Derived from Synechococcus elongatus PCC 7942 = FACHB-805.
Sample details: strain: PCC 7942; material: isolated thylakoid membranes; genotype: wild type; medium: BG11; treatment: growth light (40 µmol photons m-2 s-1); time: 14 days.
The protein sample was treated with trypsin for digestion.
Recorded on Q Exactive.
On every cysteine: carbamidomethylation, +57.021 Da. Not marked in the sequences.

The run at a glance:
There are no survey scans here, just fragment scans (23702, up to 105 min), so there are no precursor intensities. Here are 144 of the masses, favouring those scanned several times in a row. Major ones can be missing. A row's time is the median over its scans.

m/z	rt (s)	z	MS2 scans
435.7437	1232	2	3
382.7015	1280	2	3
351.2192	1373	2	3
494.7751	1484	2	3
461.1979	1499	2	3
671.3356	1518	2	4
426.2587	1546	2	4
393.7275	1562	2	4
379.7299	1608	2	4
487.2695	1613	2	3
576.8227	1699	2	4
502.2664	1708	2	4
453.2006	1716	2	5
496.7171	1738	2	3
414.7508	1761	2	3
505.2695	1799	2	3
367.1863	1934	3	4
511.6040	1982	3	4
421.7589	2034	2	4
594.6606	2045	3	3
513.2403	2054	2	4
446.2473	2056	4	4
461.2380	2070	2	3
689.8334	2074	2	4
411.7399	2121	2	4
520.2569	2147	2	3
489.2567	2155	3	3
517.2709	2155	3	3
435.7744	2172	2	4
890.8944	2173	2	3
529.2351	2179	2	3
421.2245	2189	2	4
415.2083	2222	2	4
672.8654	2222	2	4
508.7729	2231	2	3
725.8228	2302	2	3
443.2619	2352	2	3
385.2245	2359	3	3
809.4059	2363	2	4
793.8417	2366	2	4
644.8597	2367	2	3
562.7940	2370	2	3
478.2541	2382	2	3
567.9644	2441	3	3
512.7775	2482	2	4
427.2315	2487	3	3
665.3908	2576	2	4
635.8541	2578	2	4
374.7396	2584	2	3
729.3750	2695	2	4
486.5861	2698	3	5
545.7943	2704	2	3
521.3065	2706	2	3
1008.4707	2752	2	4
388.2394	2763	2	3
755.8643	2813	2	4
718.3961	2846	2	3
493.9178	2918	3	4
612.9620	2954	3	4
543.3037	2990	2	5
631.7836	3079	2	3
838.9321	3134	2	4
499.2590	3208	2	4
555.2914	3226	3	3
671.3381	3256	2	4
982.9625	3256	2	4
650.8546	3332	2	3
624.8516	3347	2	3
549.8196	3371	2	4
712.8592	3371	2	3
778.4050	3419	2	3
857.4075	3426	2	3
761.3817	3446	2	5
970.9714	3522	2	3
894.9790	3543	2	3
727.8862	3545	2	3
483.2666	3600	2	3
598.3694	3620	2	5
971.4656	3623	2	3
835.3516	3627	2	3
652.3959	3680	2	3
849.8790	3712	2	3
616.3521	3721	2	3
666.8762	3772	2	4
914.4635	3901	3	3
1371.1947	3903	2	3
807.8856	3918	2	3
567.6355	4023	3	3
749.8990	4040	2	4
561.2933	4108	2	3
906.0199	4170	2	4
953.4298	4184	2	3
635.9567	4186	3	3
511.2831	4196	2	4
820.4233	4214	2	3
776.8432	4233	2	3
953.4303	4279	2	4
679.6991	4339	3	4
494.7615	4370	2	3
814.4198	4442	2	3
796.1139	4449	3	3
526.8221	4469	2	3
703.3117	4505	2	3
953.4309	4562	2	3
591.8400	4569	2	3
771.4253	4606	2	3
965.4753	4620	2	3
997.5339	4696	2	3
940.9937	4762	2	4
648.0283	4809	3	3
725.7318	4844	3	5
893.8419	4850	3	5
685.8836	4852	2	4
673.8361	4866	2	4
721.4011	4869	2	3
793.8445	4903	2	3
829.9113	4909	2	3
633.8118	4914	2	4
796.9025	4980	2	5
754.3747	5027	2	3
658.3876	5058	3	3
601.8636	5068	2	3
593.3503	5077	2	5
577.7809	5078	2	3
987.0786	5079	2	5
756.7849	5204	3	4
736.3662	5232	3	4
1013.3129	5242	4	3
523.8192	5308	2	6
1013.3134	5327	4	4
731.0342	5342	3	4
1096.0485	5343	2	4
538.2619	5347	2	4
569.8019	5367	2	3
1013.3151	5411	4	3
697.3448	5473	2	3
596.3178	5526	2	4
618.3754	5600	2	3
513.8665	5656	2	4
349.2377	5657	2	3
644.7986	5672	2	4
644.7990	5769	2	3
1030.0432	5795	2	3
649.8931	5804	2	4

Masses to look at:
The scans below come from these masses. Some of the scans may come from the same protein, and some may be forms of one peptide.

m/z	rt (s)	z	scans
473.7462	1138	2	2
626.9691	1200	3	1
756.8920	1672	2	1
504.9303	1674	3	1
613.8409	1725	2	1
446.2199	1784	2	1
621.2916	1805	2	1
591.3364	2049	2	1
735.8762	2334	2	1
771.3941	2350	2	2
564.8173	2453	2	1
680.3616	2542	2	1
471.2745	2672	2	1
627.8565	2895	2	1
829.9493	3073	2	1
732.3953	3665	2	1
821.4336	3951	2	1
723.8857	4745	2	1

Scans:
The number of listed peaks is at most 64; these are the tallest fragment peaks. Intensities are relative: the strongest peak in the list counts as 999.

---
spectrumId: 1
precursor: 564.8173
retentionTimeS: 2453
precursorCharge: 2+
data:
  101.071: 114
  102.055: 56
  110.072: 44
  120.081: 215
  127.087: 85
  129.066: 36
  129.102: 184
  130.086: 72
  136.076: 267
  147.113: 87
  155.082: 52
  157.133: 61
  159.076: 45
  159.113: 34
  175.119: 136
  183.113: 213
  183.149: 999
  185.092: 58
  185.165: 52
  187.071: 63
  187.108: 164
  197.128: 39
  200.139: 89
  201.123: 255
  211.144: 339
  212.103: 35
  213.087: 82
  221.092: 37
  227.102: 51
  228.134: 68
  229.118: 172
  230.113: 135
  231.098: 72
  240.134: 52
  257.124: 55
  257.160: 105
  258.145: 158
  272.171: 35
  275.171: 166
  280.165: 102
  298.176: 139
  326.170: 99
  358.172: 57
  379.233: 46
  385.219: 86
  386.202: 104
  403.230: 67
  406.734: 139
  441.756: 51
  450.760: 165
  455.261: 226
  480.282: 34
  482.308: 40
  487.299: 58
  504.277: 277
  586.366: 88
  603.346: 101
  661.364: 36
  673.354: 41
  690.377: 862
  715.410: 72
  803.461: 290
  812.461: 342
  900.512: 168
Marked peaks:
m/z 147.11: y1 +K
m/z 275.17: y2 +Q
m/z 403.23: y3 +Q
m/z 504.28: y4 +T
m/z 603.35: y5 +V
m/z 690.38: y6 +S
m/z 803.46: y7 +L
m/z 900.51: y8 +P
m/z 450.76: y8^2
m/z 229.12: b2 +LD
m/z 326.17: b3 +P
m/z 129.10: y1-18
m/z 130.09: y1-17
m/z 257.16: y2-18
m/z 258.15: y2-17
m/z 385.22: y3-18
m/z 386.20: y3-17
m/z 673.35: y6-17
m/z 441.76: y8-18^2
m/z 201.12: a2
m/z 298.18: a3
m/z 358.17: internal TQQ
m/z 101.07: Imm-Q
Putative IDs:
1) LDPLSVTQQK (prob. 0.99)
Protein: Uncharacterized protein (Synpcc7942_2469, Q31KC0)

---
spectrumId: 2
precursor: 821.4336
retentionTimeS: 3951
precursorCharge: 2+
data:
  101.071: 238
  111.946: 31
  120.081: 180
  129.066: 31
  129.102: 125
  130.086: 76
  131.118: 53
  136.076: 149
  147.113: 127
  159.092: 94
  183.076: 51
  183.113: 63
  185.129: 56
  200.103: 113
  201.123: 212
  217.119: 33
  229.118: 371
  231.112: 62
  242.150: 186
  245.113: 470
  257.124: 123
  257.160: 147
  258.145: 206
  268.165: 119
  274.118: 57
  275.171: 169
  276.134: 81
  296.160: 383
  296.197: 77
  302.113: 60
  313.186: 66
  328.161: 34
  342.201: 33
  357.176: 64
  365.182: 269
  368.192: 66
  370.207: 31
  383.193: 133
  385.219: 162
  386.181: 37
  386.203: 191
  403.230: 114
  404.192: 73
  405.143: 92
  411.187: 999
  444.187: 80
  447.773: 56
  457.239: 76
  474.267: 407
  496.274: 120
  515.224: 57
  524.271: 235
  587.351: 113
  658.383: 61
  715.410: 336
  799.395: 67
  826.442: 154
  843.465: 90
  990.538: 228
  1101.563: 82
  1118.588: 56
Marked peaks:
m/z 147.11: y1 +K
m/z 275.17: y2 +Q
m/z 403.23: y3 +Q
m/z 474.27: y4 +A
m/z 587.35: y5 +I
m/z 658.38: y6 +A
m/z 715.41: y7 +G
m/z 843.47: y8 +Q
m/z 990.54: y9 +F
m/z 1118.59: y10 +Q
m/z 183.08: b2 +[Gln->pyro-Glu]-QA
m/z 296.16: b3 +L
m/z 411.19: b4 +D
m/z 524.27: b5 +L
m/z 799.40: b7 +QF
m/z 129.10: y1-18
m/z 130.09: y1-17
m/z 257.16: y2-18
m/z 258.15: y2-17
m/z 385.22: y3-18
m/z 386.20: y3-17
m/z 457.24: y4-17
m/z 826.44: y8-17
m/z 1101.56: y10-17
m/z 268.17: a3
m/z 383.19: a4
m/z 496.27: a5
m/z 129.07: internal GA
m/z 185.13: internal AL
m/z 200.10: internal AQ
m/z 201.12: internal LD-28
m/z 229.12: internal LD
m/z 242.15: internal LQ
m/z 257.12: internal QQ
m/z 276.13: internal QF
m/z 313.19: internal IAQ
m/z 328.16: internal AQQ
m/z 342.20: internal LDL
m/z 357.18: internal DLQ
m/z 370.21: internal QGAI
m/z 404.19: internal QFQ
m/z 101.07: Imm-Q
m/z 120.08: Imm-F
Putative IDs:
1) [Gln->pyro-Glu]-QALDLQFQGAIAQQK (prob. 0.99)
Protein: Uncharacterized protein (Synpcc7942_2469, Q31KC0)

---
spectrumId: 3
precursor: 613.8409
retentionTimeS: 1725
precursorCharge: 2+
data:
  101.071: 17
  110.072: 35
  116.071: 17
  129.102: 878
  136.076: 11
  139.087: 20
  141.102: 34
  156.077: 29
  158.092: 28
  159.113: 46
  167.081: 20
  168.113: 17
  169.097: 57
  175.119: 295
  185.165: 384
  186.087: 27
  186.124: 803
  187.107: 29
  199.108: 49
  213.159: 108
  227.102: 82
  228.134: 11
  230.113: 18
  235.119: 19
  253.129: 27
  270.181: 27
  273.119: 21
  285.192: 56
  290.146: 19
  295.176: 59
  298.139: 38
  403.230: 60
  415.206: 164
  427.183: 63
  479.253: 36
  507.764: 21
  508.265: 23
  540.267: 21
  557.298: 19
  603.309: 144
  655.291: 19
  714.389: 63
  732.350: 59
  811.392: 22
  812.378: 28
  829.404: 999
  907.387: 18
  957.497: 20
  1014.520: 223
Marked peaks:
m/z 175.12: y1 +R
m/z 290.15: y2 +D
m/z 403.23: y3 +I
m/z 603.31: y5 +AE
m/z 732.35: y6 +E
m/z 829.40: y7 +P
m/z 415.21: y7^2
m/z 957.50: y8 +K
m/z 479.25: y8^2
m/z 1014.52: y9 +G
m/z 507.76: y9^2
m/z 557.30: y10^2 +V
m/z 213.16: b2 +LV
m/z 270.18: b3 +G
m/z 158.09: y1-17
m/z 273.12: y2-17
m/z 811.39: y7-18
m/z 812.38: y7-17
m/z 185.17: a2
m/z 186.12: internal GK
m/z 199.11: internal PE-28
m/z 227.10: internal PE
m/z 285.19: internal VGK
m/z 298.14: internal PEA
m/z 427.18: internal PEAE
m/z 540.27: internal PEAEI
m/z 655.29: internal PEAEID
m/z 508.27: y9^2 13C
Putative IDs:
1) LVGKPEAEIDR (prob. 0.99)
Protein: Uncharacterized protein (Synpcc7942_2469, Q31KC0)

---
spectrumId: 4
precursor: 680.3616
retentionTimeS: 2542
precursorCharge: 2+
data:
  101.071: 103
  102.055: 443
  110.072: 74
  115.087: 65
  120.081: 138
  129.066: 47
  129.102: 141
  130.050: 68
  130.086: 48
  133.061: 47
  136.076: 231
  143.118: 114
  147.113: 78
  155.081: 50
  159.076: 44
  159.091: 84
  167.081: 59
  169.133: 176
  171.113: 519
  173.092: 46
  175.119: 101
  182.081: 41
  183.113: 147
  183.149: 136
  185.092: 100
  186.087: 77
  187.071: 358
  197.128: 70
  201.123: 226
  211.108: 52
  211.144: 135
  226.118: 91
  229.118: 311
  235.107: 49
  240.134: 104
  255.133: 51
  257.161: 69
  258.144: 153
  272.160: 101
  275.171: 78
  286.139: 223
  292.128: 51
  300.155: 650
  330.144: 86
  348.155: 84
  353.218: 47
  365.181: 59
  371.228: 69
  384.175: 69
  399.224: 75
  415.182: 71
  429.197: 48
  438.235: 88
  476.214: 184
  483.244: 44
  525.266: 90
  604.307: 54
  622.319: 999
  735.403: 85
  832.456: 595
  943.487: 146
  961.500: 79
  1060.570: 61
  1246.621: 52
Marked peaks:
m/z 147.11: y1 +K
m/z 275.17: y2 +Q
m/z 438.24: y3 +Y
m/z 525.27: y4 +S
m/z 622.32: y5 +P
m/z 735.40: y6 +L
m/z 832.46: y7 +P
m/z 961.50: y8 +E
m/z 1060.57: y9 +V
m/z 1246.62: y11 +GE
m/z 171.11: b2 +LG
m/z 300.16: b3 +E
m/z 399.22: b4 +V
m/z 129.10: y1-18
m/z 130.09: y1-17
m/z 257.16: y2-18
m/z 258.14: y2-17
m/z 604.31: y5-18
m/z 943.49: y8-18
m/z 143.12: a2
m/z 272.16: a3
m/z 371.23: a4
m/z 159.08: internal GE-28
m/z 167.08: internal PS-18
m/z 183.15: internal PL-28
m/z 185.09: internal PS
m/z 187.07: internal GE
m/z 201.12: internal EV-28
m/z 211.11: internal EV-18
m/z 211.14: internal PL
m/z 229.12: internal EV
m/z 286.14: internal GEV
m/z 292.13: internal YQ
m/z 330.14: internal PSY-18
m/z 348.16: internal PSY
m/z 415.18: internal GEVE
m/z 476.21: internal PSYQ
m/z 101.07: Imm-Q
m/z 102.06: Imm-E
m/z 136.08: Imm-Y
Putative IDs:
1) LGEVEPLPSYQK (prob. 0.99)
Protein: Signal peptidase I (Synpcc7942_0487, Q31R00)

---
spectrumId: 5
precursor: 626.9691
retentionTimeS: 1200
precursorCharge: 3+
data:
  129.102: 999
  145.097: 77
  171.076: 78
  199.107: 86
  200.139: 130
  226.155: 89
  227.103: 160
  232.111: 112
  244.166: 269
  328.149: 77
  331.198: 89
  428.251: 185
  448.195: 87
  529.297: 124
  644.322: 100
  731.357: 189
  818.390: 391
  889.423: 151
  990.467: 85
Marked peaks:
m/z 244.17: y2 +PK
m/z 331.20: y3 +S
m/z 428.25: y4 +P
m/z 529.30: y5 +T
m/z 644.32: y6 +D
m/z 731.36: y7 +S
m/z 818.39: y8 +S
m/z 200.14: b2 +AK
m/z 889.42: b9
m/z 990.47: b10 +T
m/z 129.10: y1-18
m/z 226.16: y2-18
m/z 199.11: internal TP
m/z 227.10: internal PE
m/z 328.15: internal PET
Putative IDs:
1) AKPETSSTSTASSDTPSPK (prob. 0.99)
Protein: Signal peptidase I (Synpcc7942_0487, Q31R00)

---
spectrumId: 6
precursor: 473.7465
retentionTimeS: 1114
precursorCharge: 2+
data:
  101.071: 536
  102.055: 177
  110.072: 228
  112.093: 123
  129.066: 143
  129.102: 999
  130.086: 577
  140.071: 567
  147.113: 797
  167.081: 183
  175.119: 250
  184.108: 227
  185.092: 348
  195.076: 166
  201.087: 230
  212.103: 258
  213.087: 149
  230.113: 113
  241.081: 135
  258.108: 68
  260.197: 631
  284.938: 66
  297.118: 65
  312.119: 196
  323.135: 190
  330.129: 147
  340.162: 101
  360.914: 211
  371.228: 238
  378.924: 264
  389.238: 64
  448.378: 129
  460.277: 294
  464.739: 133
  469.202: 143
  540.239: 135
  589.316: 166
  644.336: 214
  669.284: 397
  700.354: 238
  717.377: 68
Marked peaks:
m/z 147.11: y1 +K
m/z 260.20: y2 +I
m/z 389.24: y3 +E
m/z 460.28: y4 +A
m/z 589.32: y5 +E
m/z 717.38: y6 +Q
m/z 230.11: b2 +QT
m/z 129.10: y1-18
m/z 130.09: y1-17
m/z 371.23: y3-18
m/z 700.35: y6-17
m/z 212.10: b2-18
m/z 213.09: b2-17
m/z 340.16: b3-18
m/z 469.20: b4-18
m/z 540.24: b5-18
m/z 669.28: b6-18
m/z 101.07: a1
m/z 464.74: prec-18^2
m/z 201.09: internal EA
m/z 258.11: internal QE
m/z 312.12: internal EAE-18
m/z 330.13: internal EAE
m/z 102.06: Imm-E
Putative IDs:
1) QTQEAEIK (prob. 0.99)
Protein: Uncharacterized protein (Synpcc7942_2469, Q31KC0)

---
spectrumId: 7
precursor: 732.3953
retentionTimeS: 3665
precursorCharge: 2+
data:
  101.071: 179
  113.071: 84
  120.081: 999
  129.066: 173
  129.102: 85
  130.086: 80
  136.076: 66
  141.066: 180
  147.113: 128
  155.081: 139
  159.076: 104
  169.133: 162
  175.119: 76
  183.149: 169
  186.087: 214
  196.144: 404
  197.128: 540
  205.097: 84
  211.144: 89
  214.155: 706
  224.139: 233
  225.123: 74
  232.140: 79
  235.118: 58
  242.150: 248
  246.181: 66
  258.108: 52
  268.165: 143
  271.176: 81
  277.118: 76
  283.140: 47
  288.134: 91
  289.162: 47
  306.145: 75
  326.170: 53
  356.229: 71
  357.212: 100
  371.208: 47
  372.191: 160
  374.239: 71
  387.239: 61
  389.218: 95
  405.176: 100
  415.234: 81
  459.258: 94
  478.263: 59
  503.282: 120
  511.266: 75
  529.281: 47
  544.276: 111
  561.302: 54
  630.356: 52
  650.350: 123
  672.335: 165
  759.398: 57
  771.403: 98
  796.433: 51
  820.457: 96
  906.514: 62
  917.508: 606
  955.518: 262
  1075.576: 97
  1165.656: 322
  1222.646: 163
Marked peaks:
m/z 147.11: y1 +K
m/z 246.18: y2 +V
m/z 374.24: y3 +Q
m/z 503.28: y4 +E
m/z 650.35: y5 +F
m/z 820.46: y7 +GL
m/z 917.51: y8 +P
m/z 459.26: y8^2
m/z 1075.58: y10 +GT
m/z 1222.65: y11 +F
m/z 242.15: b2 +QL
m/z 389.22: b3 +F
m/z 129.10: y1-18
m/z 130.09: y1-17
m/z 356.23: y3-18
m/z 357.21: y3-17
m/z 224.14: b2-18
m/z 225.12: b2-17
m/z 371.21: b3-18
m/z 372.19: b3-17
m/z 529.28: b5-18
m/z 796.43: b8-18
m/z 101.07: a1
m/z 214.16: a2
m/z 141.07: internal GT-18
m/z 155.08: internal PG
m/z 159.08: internal GT
m/z 205.10: internal FG
m/z 258.11: internal EQ
m/z 268.17: internal PGL
m/z 277.12: internal FE
m/z 288.13: internal FGT-18
m/z 306.15: internal FGT
m/z 405.18: internal FEQ
m/z 415.23: internal PGLF
m/z 544.28: internal PGLFE
m/z 672.34: internal PGLFEQ
m/z 120.08: Imm-F
Putative IDs:
1) QLFGTPGLFEQVK (prob. 0.90)
Protein: Uncharacterized protein (Synpcc7942_2469, Q31KC0)

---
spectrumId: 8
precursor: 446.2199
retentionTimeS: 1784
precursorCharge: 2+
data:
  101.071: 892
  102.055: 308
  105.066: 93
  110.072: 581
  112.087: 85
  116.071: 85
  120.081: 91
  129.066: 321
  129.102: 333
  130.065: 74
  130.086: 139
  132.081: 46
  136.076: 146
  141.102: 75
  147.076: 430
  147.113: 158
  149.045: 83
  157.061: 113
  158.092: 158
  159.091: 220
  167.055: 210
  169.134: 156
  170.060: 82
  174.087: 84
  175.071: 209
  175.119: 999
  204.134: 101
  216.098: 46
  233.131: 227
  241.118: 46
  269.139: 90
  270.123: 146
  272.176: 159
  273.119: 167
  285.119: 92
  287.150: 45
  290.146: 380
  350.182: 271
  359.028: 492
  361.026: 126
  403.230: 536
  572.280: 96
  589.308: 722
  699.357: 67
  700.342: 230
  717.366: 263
Marked peaks:
m/z 175.12: y1 +R
m/z 290.15: y2 +D
m/z 403.23: y3 +I
m/z 589.31: y4 +W
m/z 717.37: y5 +Q
m/z 175.07: b2 +SS
m/z 158.09: y1-17
m/z 273.12: y2-17
m/z 572.28: y4-17
m/z 699.36: y5-18
m/z 700.34: y5-17
m/z 350.18: y5-18^2
m/z 157.06: b2-18
m/z 285.12: b3-18
m/z 147.08: a2
m/z 216.10: internal SQ
m/z 101.07: Imm-Q
m/z 112.09: Imm-R-17
m/z 159.09: Imm-W
Putative IDs:
1) SSQWIDR (prob. 0.99)
Protein: Uncharacterized protein (Synpcc7942_2469, Q31KC0)

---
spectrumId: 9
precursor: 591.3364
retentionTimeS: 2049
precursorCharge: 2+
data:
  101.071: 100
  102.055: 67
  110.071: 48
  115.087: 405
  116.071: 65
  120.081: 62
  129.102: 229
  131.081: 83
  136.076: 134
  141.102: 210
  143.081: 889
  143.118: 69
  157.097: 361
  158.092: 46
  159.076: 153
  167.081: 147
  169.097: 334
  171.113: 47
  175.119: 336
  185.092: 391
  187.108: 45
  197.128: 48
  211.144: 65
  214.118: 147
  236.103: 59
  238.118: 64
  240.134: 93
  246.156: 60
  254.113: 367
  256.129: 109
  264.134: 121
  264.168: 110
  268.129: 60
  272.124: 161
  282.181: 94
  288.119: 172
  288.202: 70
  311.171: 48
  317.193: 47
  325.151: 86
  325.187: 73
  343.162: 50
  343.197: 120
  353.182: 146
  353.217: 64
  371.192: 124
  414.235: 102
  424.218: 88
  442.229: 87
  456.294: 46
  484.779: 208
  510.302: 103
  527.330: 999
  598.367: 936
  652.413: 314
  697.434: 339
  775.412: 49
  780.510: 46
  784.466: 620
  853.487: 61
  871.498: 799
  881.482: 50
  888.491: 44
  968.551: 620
Marked peaks:
m/z 175.12: y1 +R
m/z 246.16: y2 +A
m/z 317.19: y3 +A
m/z 527.33: y5 +PL
m/z 598.37: y6 +A
m/z 697.43: y7 +V
m/z 784.47: y8 +S
m/z 871.50: y9 +S
m/z 968.55: y10 +P
m/z 484.78: y10^2
m/z 143.08: b2 +AA
m/z 214.12: b3 +A
m/z 311.17: b4 +P
m/z 158.09: y1-17
m/z 510.30: y5-17
m/z 853.49: y9-18
m/z 115.09: a2
m/z 141.10: internal AP-28
m/z 143.12: internal VA-28
m/z 157.10: internal PS-28
m/z 167.08: internal PS-18
m/z 169.10: internal AP
m/z 171.11: internal VA
m/z 185.09: internal PS
m/z 187.11: internal SV
m/z 211.14: internal PL
m/z 238.12: internal APS-18
m/z 240.13: internal AAP
m/z 254.11: internal PSS-18
m/z 256.13: internal APS
m/z 272.12: internal PSS
m/z 282.18: internal APL
m/z 343.16: internal APSS
m/z 353.22: internal APLA
m/z 371.19: internal PSSV
m/z 442.23: internal PSSVA
Putative IDs:
1) AAAPSSVAPLAAR (prob. 0.99)
Protein: Uncharacterized protein (Synpcc7942_2469, Q31KC0)
Likely co-fragmented peptide: SAELKPVPLAR/2 at m/z 590.86, with b2 159.08, b3 288.12, y4 456.29, y6 652.41, y7 780.51

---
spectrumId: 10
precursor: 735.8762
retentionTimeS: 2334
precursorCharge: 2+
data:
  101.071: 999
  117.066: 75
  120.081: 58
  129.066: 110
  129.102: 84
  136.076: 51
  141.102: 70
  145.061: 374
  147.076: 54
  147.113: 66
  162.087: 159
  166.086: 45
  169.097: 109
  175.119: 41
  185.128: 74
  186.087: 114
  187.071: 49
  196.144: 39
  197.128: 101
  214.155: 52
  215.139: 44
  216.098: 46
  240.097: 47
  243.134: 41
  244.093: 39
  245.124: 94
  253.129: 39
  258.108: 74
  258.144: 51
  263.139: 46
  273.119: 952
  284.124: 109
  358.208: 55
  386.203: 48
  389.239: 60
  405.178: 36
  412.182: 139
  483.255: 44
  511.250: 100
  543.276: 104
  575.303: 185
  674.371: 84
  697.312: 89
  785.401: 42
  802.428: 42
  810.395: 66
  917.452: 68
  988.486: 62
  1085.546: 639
Marked peaks:
m/z 147.11: y1 +K
m/z 389.24: y3 +LE
m/z 575.30: y5 +GE
m/z 674.37: y6 +V
m/z 802.43: y7 +Q
m/z 917.45: y8 +D
m/z 988.49: y9 +A
m/z 1085.55: y10 +P
m/z 543.28: y10^2
m/z 145.06: b2 +SG
m/z 273.12: b3 +Q
m/z 386.20: b4 +I
m/z 483.26: b5 +P
m/z 129.10: y1-18
m/z 258.14: y2-18
m/z 785.40: y7-17
m/z 117.07: a2
m/z 245.12: a3
m/z 358.21: a4
m/z 141.10: internal PA-28
m/z 169.10: internal PA
m/z 186.09: internal GQ
m/z 187.07: internal AD
m/z 215.14: internal EL-28
m/z 216.10: internal DQ-28
m/z 243.13: internal EL
m/z 244.09: internal DQ
m/z 284.12: internal PAD
m/z 412.18: internal PADQ
m/z 511.25: internal PADQV
m/z 101.07: Imm-Q
Putative IDs:
1) SGQIPADQVGELEK (prob. 0.99)
Protein: Uncharacterized protein (Synpcc7942_2469, Q31KC0)

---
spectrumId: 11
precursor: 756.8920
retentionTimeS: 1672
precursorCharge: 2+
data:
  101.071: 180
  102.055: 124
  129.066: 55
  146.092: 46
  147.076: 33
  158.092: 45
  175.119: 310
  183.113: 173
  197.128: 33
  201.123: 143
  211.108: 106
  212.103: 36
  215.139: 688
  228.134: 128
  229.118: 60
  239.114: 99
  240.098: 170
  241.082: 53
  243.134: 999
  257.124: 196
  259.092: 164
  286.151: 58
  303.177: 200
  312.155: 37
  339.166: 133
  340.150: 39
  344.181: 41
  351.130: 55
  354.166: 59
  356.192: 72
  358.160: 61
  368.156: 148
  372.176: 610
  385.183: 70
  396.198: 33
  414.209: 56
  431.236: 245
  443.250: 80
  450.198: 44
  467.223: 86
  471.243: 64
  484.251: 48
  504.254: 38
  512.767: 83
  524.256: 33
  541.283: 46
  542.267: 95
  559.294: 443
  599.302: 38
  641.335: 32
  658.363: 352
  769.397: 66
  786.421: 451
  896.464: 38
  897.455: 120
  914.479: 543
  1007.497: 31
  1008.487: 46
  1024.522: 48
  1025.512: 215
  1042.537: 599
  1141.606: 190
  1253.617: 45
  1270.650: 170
Marked peaks:
m/z 175.12: y1 +R
m/z 303.18: y2 +Q
m/z 431.24: y3 +Q
m/z 559.29: y4 +Q
m/z 658.36: y5 +V
m/z 786.42: y6 +Q
m/z 914.48: y7 +Q
m/z 1042.54: y8 +Q
m/z 1141.61: y9 +V
m/z 1270.65: y10 +E
m/z 243.13: b2 +LE
m/z 372.18: b3 +E
m/z 471.24: b4 +V
m/z 599.30: b5 +Q
m/z 158.09: y1-17
m/z 286.15: y2-17
m/z 414.21: y3-17
m/z 541.28: y4-18
m/z 542.27: y4-17
m/z 641.34: y5-17
m/z 769.40: y6-17
m/z 897.46: y7-17
m/z 1025.51: y8-17
m/z 1253.62: y10-17
m/z 354.17: b3-18
m/z 215.14: a2
m/z 344.18: a3
m/z 443.25: a4
m/z 201.12: internal EV-28
m/z 211.11: internal EV-18
m/z 228.13: internal VQ
m/z 229.12: internal EV
m/z 241.08: internal EE-18
m/z 257.12: internal QQ
m/z 259.09: internal EE
m/z 340.15: internal EEV-18
m/z 356.19: internal VQQ
m/z 358.16: internal EEV
m/z 385.18: internal QQQ
m/z 484.25: internal VQQQ
m/z 101.07: Imm-Q
m/z 102.06: Imm-E
Putative IDs:
1) LEEVQQQVQQQR (prob. 0.99)
Protein: Uncharacterized protein (Synpcc7942_2469, Q31KC0)

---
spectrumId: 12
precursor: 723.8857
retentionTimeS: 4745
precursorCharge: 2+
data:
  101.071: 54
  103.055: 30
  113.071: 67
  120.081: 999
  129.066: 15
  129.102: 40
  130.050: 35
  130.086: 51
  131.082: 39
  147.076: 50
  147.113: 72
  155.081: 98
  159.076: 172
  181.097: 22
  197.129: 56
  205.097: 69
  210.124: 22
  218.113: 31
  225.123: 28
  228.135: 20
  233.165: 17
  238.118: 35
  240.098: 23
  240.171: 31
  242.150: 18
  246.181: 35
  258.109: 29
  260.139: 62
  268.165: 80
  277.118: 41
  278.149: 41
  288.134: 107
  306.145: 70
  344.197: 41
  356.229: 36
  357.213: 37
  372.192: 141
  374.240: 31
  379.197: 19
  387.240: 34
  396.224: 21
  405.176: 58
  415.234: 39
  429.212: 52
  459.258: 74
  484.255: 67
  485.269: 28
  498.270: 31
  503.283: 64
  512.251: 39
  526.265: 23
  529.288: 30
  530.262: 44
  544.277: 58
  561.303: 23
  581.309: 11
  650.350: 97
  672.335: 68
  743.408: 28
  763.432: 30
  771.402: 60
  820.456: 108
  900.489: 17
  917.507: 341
Compared with scan 7, the neutral mass is about 17.02 Da lighter. Shared peaks include scan 7's y1, y2, y3, y4, y5, y7, y8 and y8^2. Shifted by that mass: scan 7's b2 to 225.12, b3 to 372.19.
Marked peaks:
m/z 147.11: y1 +K
m/z 246.18: y2 +V
m/z 374.24: y3 +Q
m/z 503.28: y4 +E
m/z 650.35: y5 +F
m/z 763.43: y6 +L
m/z 820.46: y7 +G
m/z 917.51: y8 +P
m/z 459.26: y8^2
m/z 225.12: b2 +[Gln->pyro-Glu]-QL
m/z 372.19: b3 +F
m/z 429.21: b4 +G
m/z 530.26: b5 +T
m/z 129.10: y1-18
m/z 130.09: y1-17
m/z 356.23: y3-18
m/z 357.21: y3-17
m/z 485.27: y4-18
m/z 900.49: y8-17
m/z 529.29: y10-18^2
m/z 512.25: b5-18
m/z 197.13: a2
m/z 344.20: a3
m/z 131.08: internal GT-28
m/z 155.08: internal PG
m/z 159.08: internal GT
m/z 205.10: internal FG
m/z 228.14: internal QV
m/z 240.10: internal EQ-18
m/z 258.11: internal EQ
m/z 268.17: internal PGL
m/z 277.12: internal FE
m/z 288.13: internal FGT-18
m/z 306.15: internal FGT
m/z 405.18: internal FEQ
m/z 415.23: internal PGLF
m/z 544.28: internal PGLFE
m/z 672.34: internal PGLFEQ
m/z 101.07: Imm-Q
m/z 120.08: Imm-F
Putative IDs:
1) [Gln->pyro-Glu]-QLFGTPGLFEQVK (prob. 0.99)
Protein: Uncharacterized protein (Synpcc7942_2469, Q31KC0)

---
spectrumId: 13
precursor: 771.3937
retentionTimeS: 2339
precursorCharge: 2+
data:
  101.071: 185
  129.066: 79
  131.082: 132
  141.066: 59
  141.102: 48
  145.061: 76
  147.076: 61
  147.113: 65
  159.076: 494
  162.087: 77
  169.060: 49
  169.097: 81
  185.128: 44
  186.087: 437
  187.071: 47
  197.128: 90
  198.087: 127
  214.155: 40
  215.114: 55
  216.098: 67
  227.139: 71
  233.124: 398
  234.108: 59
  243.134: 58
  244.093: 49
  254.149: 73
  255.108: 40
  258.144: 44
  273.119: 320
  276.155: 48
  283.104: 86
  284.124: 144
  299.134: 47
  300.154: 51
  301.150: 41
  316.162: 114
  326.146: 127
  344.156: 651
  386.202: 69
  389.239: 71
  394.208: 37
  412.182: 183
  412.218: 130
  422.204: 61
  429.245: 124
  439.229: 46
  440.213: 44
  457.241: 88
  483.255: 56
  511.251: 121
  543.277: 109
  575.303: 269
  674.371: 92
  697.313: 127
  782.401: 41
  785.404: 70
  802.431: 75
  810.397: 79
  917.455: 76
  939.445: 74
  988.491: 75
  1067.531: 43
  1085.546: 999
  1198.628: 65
Against scan 10, the neutral mass is about 71.03 Da heavier. Recurring here: that scan's y3, y5, y6, y7, y8, y9, y10 and y10^2. Shifted by that mass: that scan's b2 to 216.10 (b3 here), b3 to 344.16 (b4 here), b4 to 457.24 (b5 here).
Marked peaks:
m/z 147.11: y1 +K
m/z 276.16: y2 +E
m/z 389.24: y3 +L
m/z 575.30: y5 +GE
m/z 674.37: y6 +V
m/z 802.43: y7 +Q
m/z 917.46: y8 +D
m/z 988.49: y9 +A
m/z 1085.55: y10 +P
m/z 543.28: y10^2
m/z 1198.63: y11 +I
m/z 159.08: b2 +AS
m/z 216.10: b3 +G
m/z 344.16: b4 +Q
m/z 457.24: b5 +I
m/z 258.14: y2-18
m/z 785.40: y7-17
m/z 1067.53: y10-18
m/z 141.07: b2-18
m/z 198.09: b3-18
m/z 326.15: b4-18
m/z 439.23: b5-18
m/z 440.21: b5-17
m/z 131.08: a2
m/z 316.16: a4
m/z 429.25: a5
m/z 141.10: internal PA-28
m/z 145.06: internal SG
m/z 169.10: internal PA
m/z 186.09: internal GQ
m/z 187.07: internal AD
m/z 243.13: internal EL
m/z 244.09: internal DQ
m/z 255.11: internal SGQ-18
m/z 273.12: internal SGQ
m/z 284.12: internal PAD
m/z 300.15: internal GEL
m/z 386.20: internal SGQI
m/z 412.18: internal PADQ
m/z 511.25: internal PADQV
m/z 101.07: Imm-Q
Putative IDs:
1) ASGQIPADQVGELEK (prob. 0.99)
Protein: Uncharacterized protein (Synpcc7942_2469, Q31KC0)

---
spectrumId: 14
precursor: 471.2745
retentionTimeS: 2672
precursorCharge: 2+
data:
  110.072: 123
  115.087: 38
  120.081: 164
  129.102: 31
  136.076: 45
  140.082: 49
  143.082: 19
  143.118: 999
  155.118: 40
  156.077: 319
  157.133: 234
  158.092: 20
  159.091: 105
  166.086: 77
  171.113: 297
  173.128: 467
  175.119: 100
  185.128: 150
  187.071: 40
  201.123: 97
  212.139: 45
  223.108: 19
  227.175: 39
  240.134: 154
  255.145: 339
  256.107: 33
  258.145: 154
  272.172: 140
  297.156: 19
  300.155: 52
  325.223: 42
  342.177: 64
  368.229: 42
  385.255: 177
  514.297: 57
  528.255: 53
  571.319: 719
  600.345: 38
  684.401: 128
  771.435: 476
Marked peaks:
m/z 175.12: y1 +R
m/z 272.17: y2 +P
m/z 385.26: y3 +L
m/z 514.30: y4 +E
m/z 571.32: y5 +G
m/z 684.40: y6 +I
m/z 771.44: y7 +S
m/z 171.11: b2 +GI
m/z 258.15: b3 +S
m/z 158.09: y1-17
m/z 255.15: y2-17
m/z 368.23: y3-17
m/z 240.13: b3-18
m/z 143.12: a2
m/z 173.13: internal IS-28
m/z 187.07: internal GE
m/z 201.12: internal IS
m/z 300.16: internal IGE
Putative IDs:
1) GISIGELPR (prob. 0.99)
Protein: Thiol:disulfide interchange protein TxlA (txlA, P35088)

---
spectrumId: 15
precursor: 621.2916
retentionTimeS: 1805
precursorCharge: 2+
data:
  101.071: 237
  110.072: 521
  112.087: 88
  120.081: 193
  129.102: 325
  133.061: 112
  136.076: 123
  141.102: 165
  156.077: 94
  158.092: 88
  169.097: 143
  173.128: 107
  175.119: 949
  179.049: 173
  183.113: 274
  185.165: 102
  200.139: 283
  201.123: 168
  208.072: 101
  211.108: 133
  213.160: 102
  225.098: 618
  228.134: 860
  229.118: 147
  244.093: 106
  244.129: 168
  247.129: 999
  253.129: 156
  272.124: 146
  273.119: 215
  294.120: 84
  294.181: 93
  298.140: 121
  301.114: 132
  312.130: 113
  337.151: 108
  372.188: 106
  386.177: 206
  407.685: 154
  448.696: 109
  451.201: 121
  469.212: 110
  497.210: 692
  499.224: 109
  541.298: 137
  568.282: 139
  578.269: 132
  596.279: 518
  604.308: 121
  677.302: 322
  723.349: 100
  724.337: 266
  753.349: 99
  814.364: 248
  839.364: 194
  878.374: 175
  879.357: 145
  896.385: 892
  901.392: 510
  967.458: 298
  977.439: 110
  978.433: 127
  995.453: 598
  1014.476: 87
Marked peaks:
m/z 247.13: y2 +LD
m/z 225.10: b2 +SH
m/z 312.13: b3 +S
m/z 497.21: b5 +GQ
m/z 596.28: b6 +V
m/z 724.34: b7 +Q
m/z 839.36: b8 +D
m/z 896.39: b9 +G
m/z 448.70: b9^2
m/z 995.45: b10 +V
m/z 229.12: y2-18
m/z 294.12: b3-18
m/z 578.27: b6-18
m/z 878.37: b9-18
m/z 879.36: b9-17
m/z 977.44: b10-18
m/z 978.43: b10-17
m/z 469.21: a5
m/z 568.28: a6
m/z 967.46: a10
m/z 185.17: internal VL-28
m/z 200.14: internal QV-28
m/z 213.16: internal VL
m/z 228.13: internal QV
m/z 244.09: internal QD
m/z 272.12: internal DGV
m/z 273.12: internal SGQ
m/z 301.11: internal QDG
m/z 372.19: internal SGQV
m/z 101.07: Imm-Q
m/z 110.07: Imm-H
Putative IDs:
1) SHSGQVQDGVLD (prob. 0.99)
Protein: Thiol:disulfide interchange protein TxlA (txlA, P35088)

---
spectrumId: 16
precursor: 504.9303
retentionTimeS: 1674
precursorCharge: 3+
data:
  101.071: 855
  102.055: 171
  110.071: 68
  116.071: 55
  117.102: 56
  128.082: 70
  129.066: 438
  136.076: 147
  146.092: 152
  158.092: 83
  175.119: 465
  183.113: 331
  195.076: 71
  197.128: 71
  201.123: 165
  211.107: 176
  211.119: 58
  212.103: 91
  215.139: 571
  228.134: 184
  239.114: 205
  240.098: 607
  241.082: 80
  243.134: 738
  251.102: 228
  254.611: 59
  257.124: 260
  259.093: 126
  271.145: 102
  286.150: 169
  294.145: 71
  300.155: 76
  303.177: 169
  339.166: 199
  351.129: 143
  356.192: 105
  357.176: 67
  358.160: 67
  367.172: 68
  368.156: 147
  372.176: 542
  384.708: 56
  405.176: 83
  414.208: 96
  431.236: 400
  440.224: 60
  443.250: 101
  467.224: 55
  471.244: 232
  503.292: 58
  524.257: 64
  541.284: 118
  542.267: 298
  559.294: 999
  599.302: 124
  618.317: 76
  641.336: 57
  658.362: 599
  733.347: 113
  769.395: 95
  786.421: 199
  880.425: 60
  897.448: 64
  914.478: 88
The same neutral mass as scan 11, in a different charge state and at about the same time. Recurring here: scan 11's b5, y1, y2, y3, y4, y5, y6 and y7.
Marked peaks:
m/z 175.12: y1 +R
m/z 303.18: y2 +Q
m/z 431.24: y3 +Q
m/z 559.29: y4 +Q
m/z 658.36: y5 +V
m/z 786.42: y6 +Q
m/z 914.48: y7 +Q
m/z 243.13: b2 +LE
m/z 372.18: b3 +E
m/z 471.24: b4 +V
m/z 599.30: b5 +Q
m/z 158.09: y1-17
m/z 286.15: y2-17
m/z 414.21: y3-17
m/z 541.28: y4-18
m/z 542.27: y4-17
m/z 641.34: y5-17
m/z 769.40: y6-17
m/z 897.45: y7-17
m/z 215.14: a2
m/z 443.25: a4
m/z 228.13: internal VQ
m/z 241.08: internal EE-18
m/z 257.12: internal QQ
m/z 259.09: internal EE
m/z 339.17: internal EVQ-18
m/z 356.19: internal VQQ
m/z 357.18: internal EVQ
m/z 358.16: internal EEV
m/z 101.07: Imm-Q
m/z 102.06: Imm-E
Putative IDs:
1) LEEVQQQVQQQR (prob. 0.99)
Protein: Uncharacterized protein (Synpcc7942_2469, Q31KC0)

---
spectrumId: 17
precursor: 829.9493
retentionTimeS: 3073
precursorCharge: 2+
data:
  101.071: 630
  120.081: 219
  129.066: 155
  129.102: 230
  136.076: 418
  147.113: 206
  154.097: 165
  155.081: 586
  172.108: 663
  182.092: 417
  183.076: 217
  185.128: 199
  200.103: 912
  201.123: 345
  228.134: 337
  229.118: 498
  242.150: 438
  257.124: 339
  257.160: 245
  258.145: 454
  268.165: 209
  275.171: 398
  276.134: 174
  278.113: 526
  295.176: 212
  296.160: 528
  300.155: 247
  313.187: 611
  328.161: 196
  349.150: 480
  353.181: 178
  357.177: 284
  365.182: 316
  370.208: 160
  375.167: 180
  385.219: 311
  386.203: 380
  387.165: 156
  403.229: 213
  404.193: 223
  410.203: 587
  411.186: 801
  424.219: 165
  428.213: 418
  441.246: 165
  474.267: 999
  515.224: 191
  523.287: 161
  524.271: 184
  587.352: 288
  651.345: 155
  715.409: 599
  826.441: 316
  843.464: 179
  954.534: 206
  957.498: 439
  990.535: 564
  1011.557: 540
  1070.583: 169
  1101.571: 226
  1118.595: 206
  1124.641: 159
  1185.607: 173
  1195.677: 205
Against scan 2, the neutral mass is about 17.03 Da heavier. Shared peaks include scan 2's y2, y3, y4, y5, y7, y8, y9 and y10. Moved by the same mass: that scan's b2 to 200.10, b3 to 313.19, b4 to 428.21.
Marked peaks:
m/z 147.11: y1 +K
m/z 275.17: y2 +Q
m/z 403.23: y3 +Q
m/z 474.27: y4 +A
m/z 587.35: y5 +I
m/z 715.41: y7 +GA
m/z 843.46: y8 +Q
m/z 990.54: y9 +F
m/z 1118.60: y10 +Q
m/z 200.10: b2 +QA
m/z 313.19: b3 +L
m/z 428.21: b4 +D
m/z 129.10: y1-18
m/z 257.16: y2-18
m/z 258.15: y2-17
m/z 385.22: y3-18
m/z 386.20: y3-17
m/z 826.44: y8-17
m/z 1101.57: y10-17
m/z 182.09: b2-18
m/z 183.08: b2-17
m/z 295.18: b3-18
m/z 296.16: b3-17
m/z 410.20: b4-18
m/z 411.19: b4-17
m/z 523.29: b5-18
m/z 524.27: b5-17
m/z 651.35: b6-18
m/z 101.07: a1
m/z 172.11: a2
m/z 129.07: internal GA
m/z 185.13: internal AL
m/z 201.12: internal LD-28
m/z 229.12: internal LD
m/z 242.15: internal LQ
m/z 257.12: internal QQ
m/z 276.13: internal QF
m/z 300.16: internal ALD
m/z 328.16: internal AQQ
m/z 357.18: internal DLQ
m/z 370.21: internal QGAI
m/z 404.19: internal QFQ
m/z 441.25: internal IAQQ
m/z 120.08: Imm-F
Putative IDs:
1) QALDLQFQGAIAQQK (prob. 0.99)
Protein: Uncharacterized protein (Synpcc7942_2469, Q31KC0)

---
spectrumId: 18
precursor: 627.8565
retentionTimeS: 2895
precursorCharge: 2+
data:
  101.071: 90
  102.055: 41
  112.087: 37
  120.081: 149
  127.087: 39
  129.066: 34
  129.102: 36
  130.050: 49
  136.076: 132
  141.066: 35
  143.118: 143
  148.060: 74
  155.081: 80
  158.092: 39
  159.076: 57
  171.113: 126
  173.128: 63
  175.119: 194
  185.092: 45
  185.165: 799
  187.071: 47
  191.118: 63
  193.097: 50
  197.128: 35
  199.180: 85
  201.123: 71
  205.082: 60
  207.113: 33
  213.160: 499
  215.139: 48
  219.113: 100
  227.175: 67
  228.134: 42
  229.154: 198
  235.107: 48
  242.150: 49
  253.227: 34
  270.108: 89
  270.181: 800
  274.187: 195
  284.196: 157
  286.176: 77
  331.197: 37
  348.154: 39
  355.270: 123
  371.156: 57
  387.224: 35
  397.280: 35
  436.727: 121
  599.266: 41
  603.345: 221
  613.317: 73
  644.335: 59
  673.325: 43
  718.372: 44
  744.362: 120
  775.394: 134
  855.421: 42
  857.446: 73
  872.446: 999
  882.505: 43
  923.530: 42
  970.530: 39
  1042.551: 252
Marked peaks:
m/z 175.12: y1 +R
m/z 274.19: y2 +V
m/z 603.35: y5 +TVE
m/z 718.37: y6 +D
m/z 775.39: y7 +G
m/z 872.45: y8 +P
m/z 436.73: y8^2
m/z 1042.55: y10 +GL
m/z 213.16: b2 +VI
m/z 270.18: b3 +G
m/z 158.09: y1-17
m/z 855.42: y8-17
m/z 185.17: a2
m/z 127.09: internal PG-28
m/z 143.12: internal IG-28
m/z 155.08: internal PG
m/z 171.11: internal IG
m/z 173.13: internal TV-28
m/z 201.12: internal TV
m/z 270.11: internal PGD
m/z 284.20: internal IGL
m/z 371.16: internal PGDT
m/z 599.27: internal PGDTVE
m/z 102.06: Imm-E
m/z 112.09: Imm-R-17
Putative IDs:
1) VIGLPGDTVEVR (prob. 0.99)
Protein: Signal peptidase I (Synpcc7942_0487, Q31R00)

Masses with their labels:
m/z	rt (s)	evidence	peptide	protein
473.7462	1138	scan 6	QTQEAEIK	Uncharacterized protein (Q31KC0)
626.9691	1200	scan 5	AKPETSSTSTASSDTPSPK	Signal peptidase I (Q31R00)
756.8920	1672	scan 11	LEEVQQQVQQQR	Uncharacterized protein (Q31KC0)
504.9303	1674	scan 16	LEEVQQQVQQQR	Uncharacterized protein (Q31KC0)
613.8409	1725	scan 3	LVGKPEAEIDR	Uncharacterized protein (Q31KC0)
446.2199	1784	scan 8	SSQWIDR	Uncharacterized protein (Q31KC0)
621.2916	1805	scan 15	SHSGQVQDGVLD	txlA
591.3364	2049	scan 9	AAAPSSVAPLAAR	Uncharacterized protein (Q31KC0)
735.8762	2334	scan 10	SGQIPADQVGELEK	Uncharacterized protein (Q31KC0)
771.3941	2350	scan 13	ASGQIPADQVGELEK	Uncharacterized protein (Q31KC0)
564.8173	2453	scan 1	LDPLSVTQQK	Uncharacterized protein (Q31KC0)
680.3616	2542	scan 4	LGEVEPLPSYQK	Signal peptidase I (Q31R00)
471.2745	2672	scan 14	GISIGELPR	txlA
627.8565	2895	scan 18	VIGLPGDTVEVR	Signal peptidase I (Q31R00)
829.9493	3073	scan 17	QALDLQFQGAIAQQK	Uncharacterized protein (Q31KC0)
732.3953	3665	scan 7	QLFGTPGLFEQVK	Uncharacterized protein (Q31KC0)
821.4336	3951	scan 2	[Gln->pyro-Glu]-QALDLQFQGAIAQQK	Uncharacterized protein (Q31KC0)
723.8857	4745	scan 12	[Gln->pyro-Glu]-QLFGTPGLFEQVK	Uncharacterized protein (Q31KC0)

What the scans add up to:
- Scans 1, 2, 3, 6, 7, 8, 9, 10, 11, 12, 13, 16 and 17: 10 peptides of Uncharacterized protein (Synpcc7942_2469, Q31KC0). These scans cover residues 2-14, 50-56, 77-86, 122-148, 153-191 and 202-209 of its 256 residues.
- Scans 4, 5 and 18: 3 peptides of Signal peptidase I (Synpcc7942_0487, Q31R00). These scans cover residues 2-20, 106-117 and 189-200 of its 220 residues.
- Scans 14 and 15: 2 peptides of Thiol:disulfide interchange protein TxlA (txlA, P35088). These scans cover residues 128-136 and 180-191 of its 191 residues.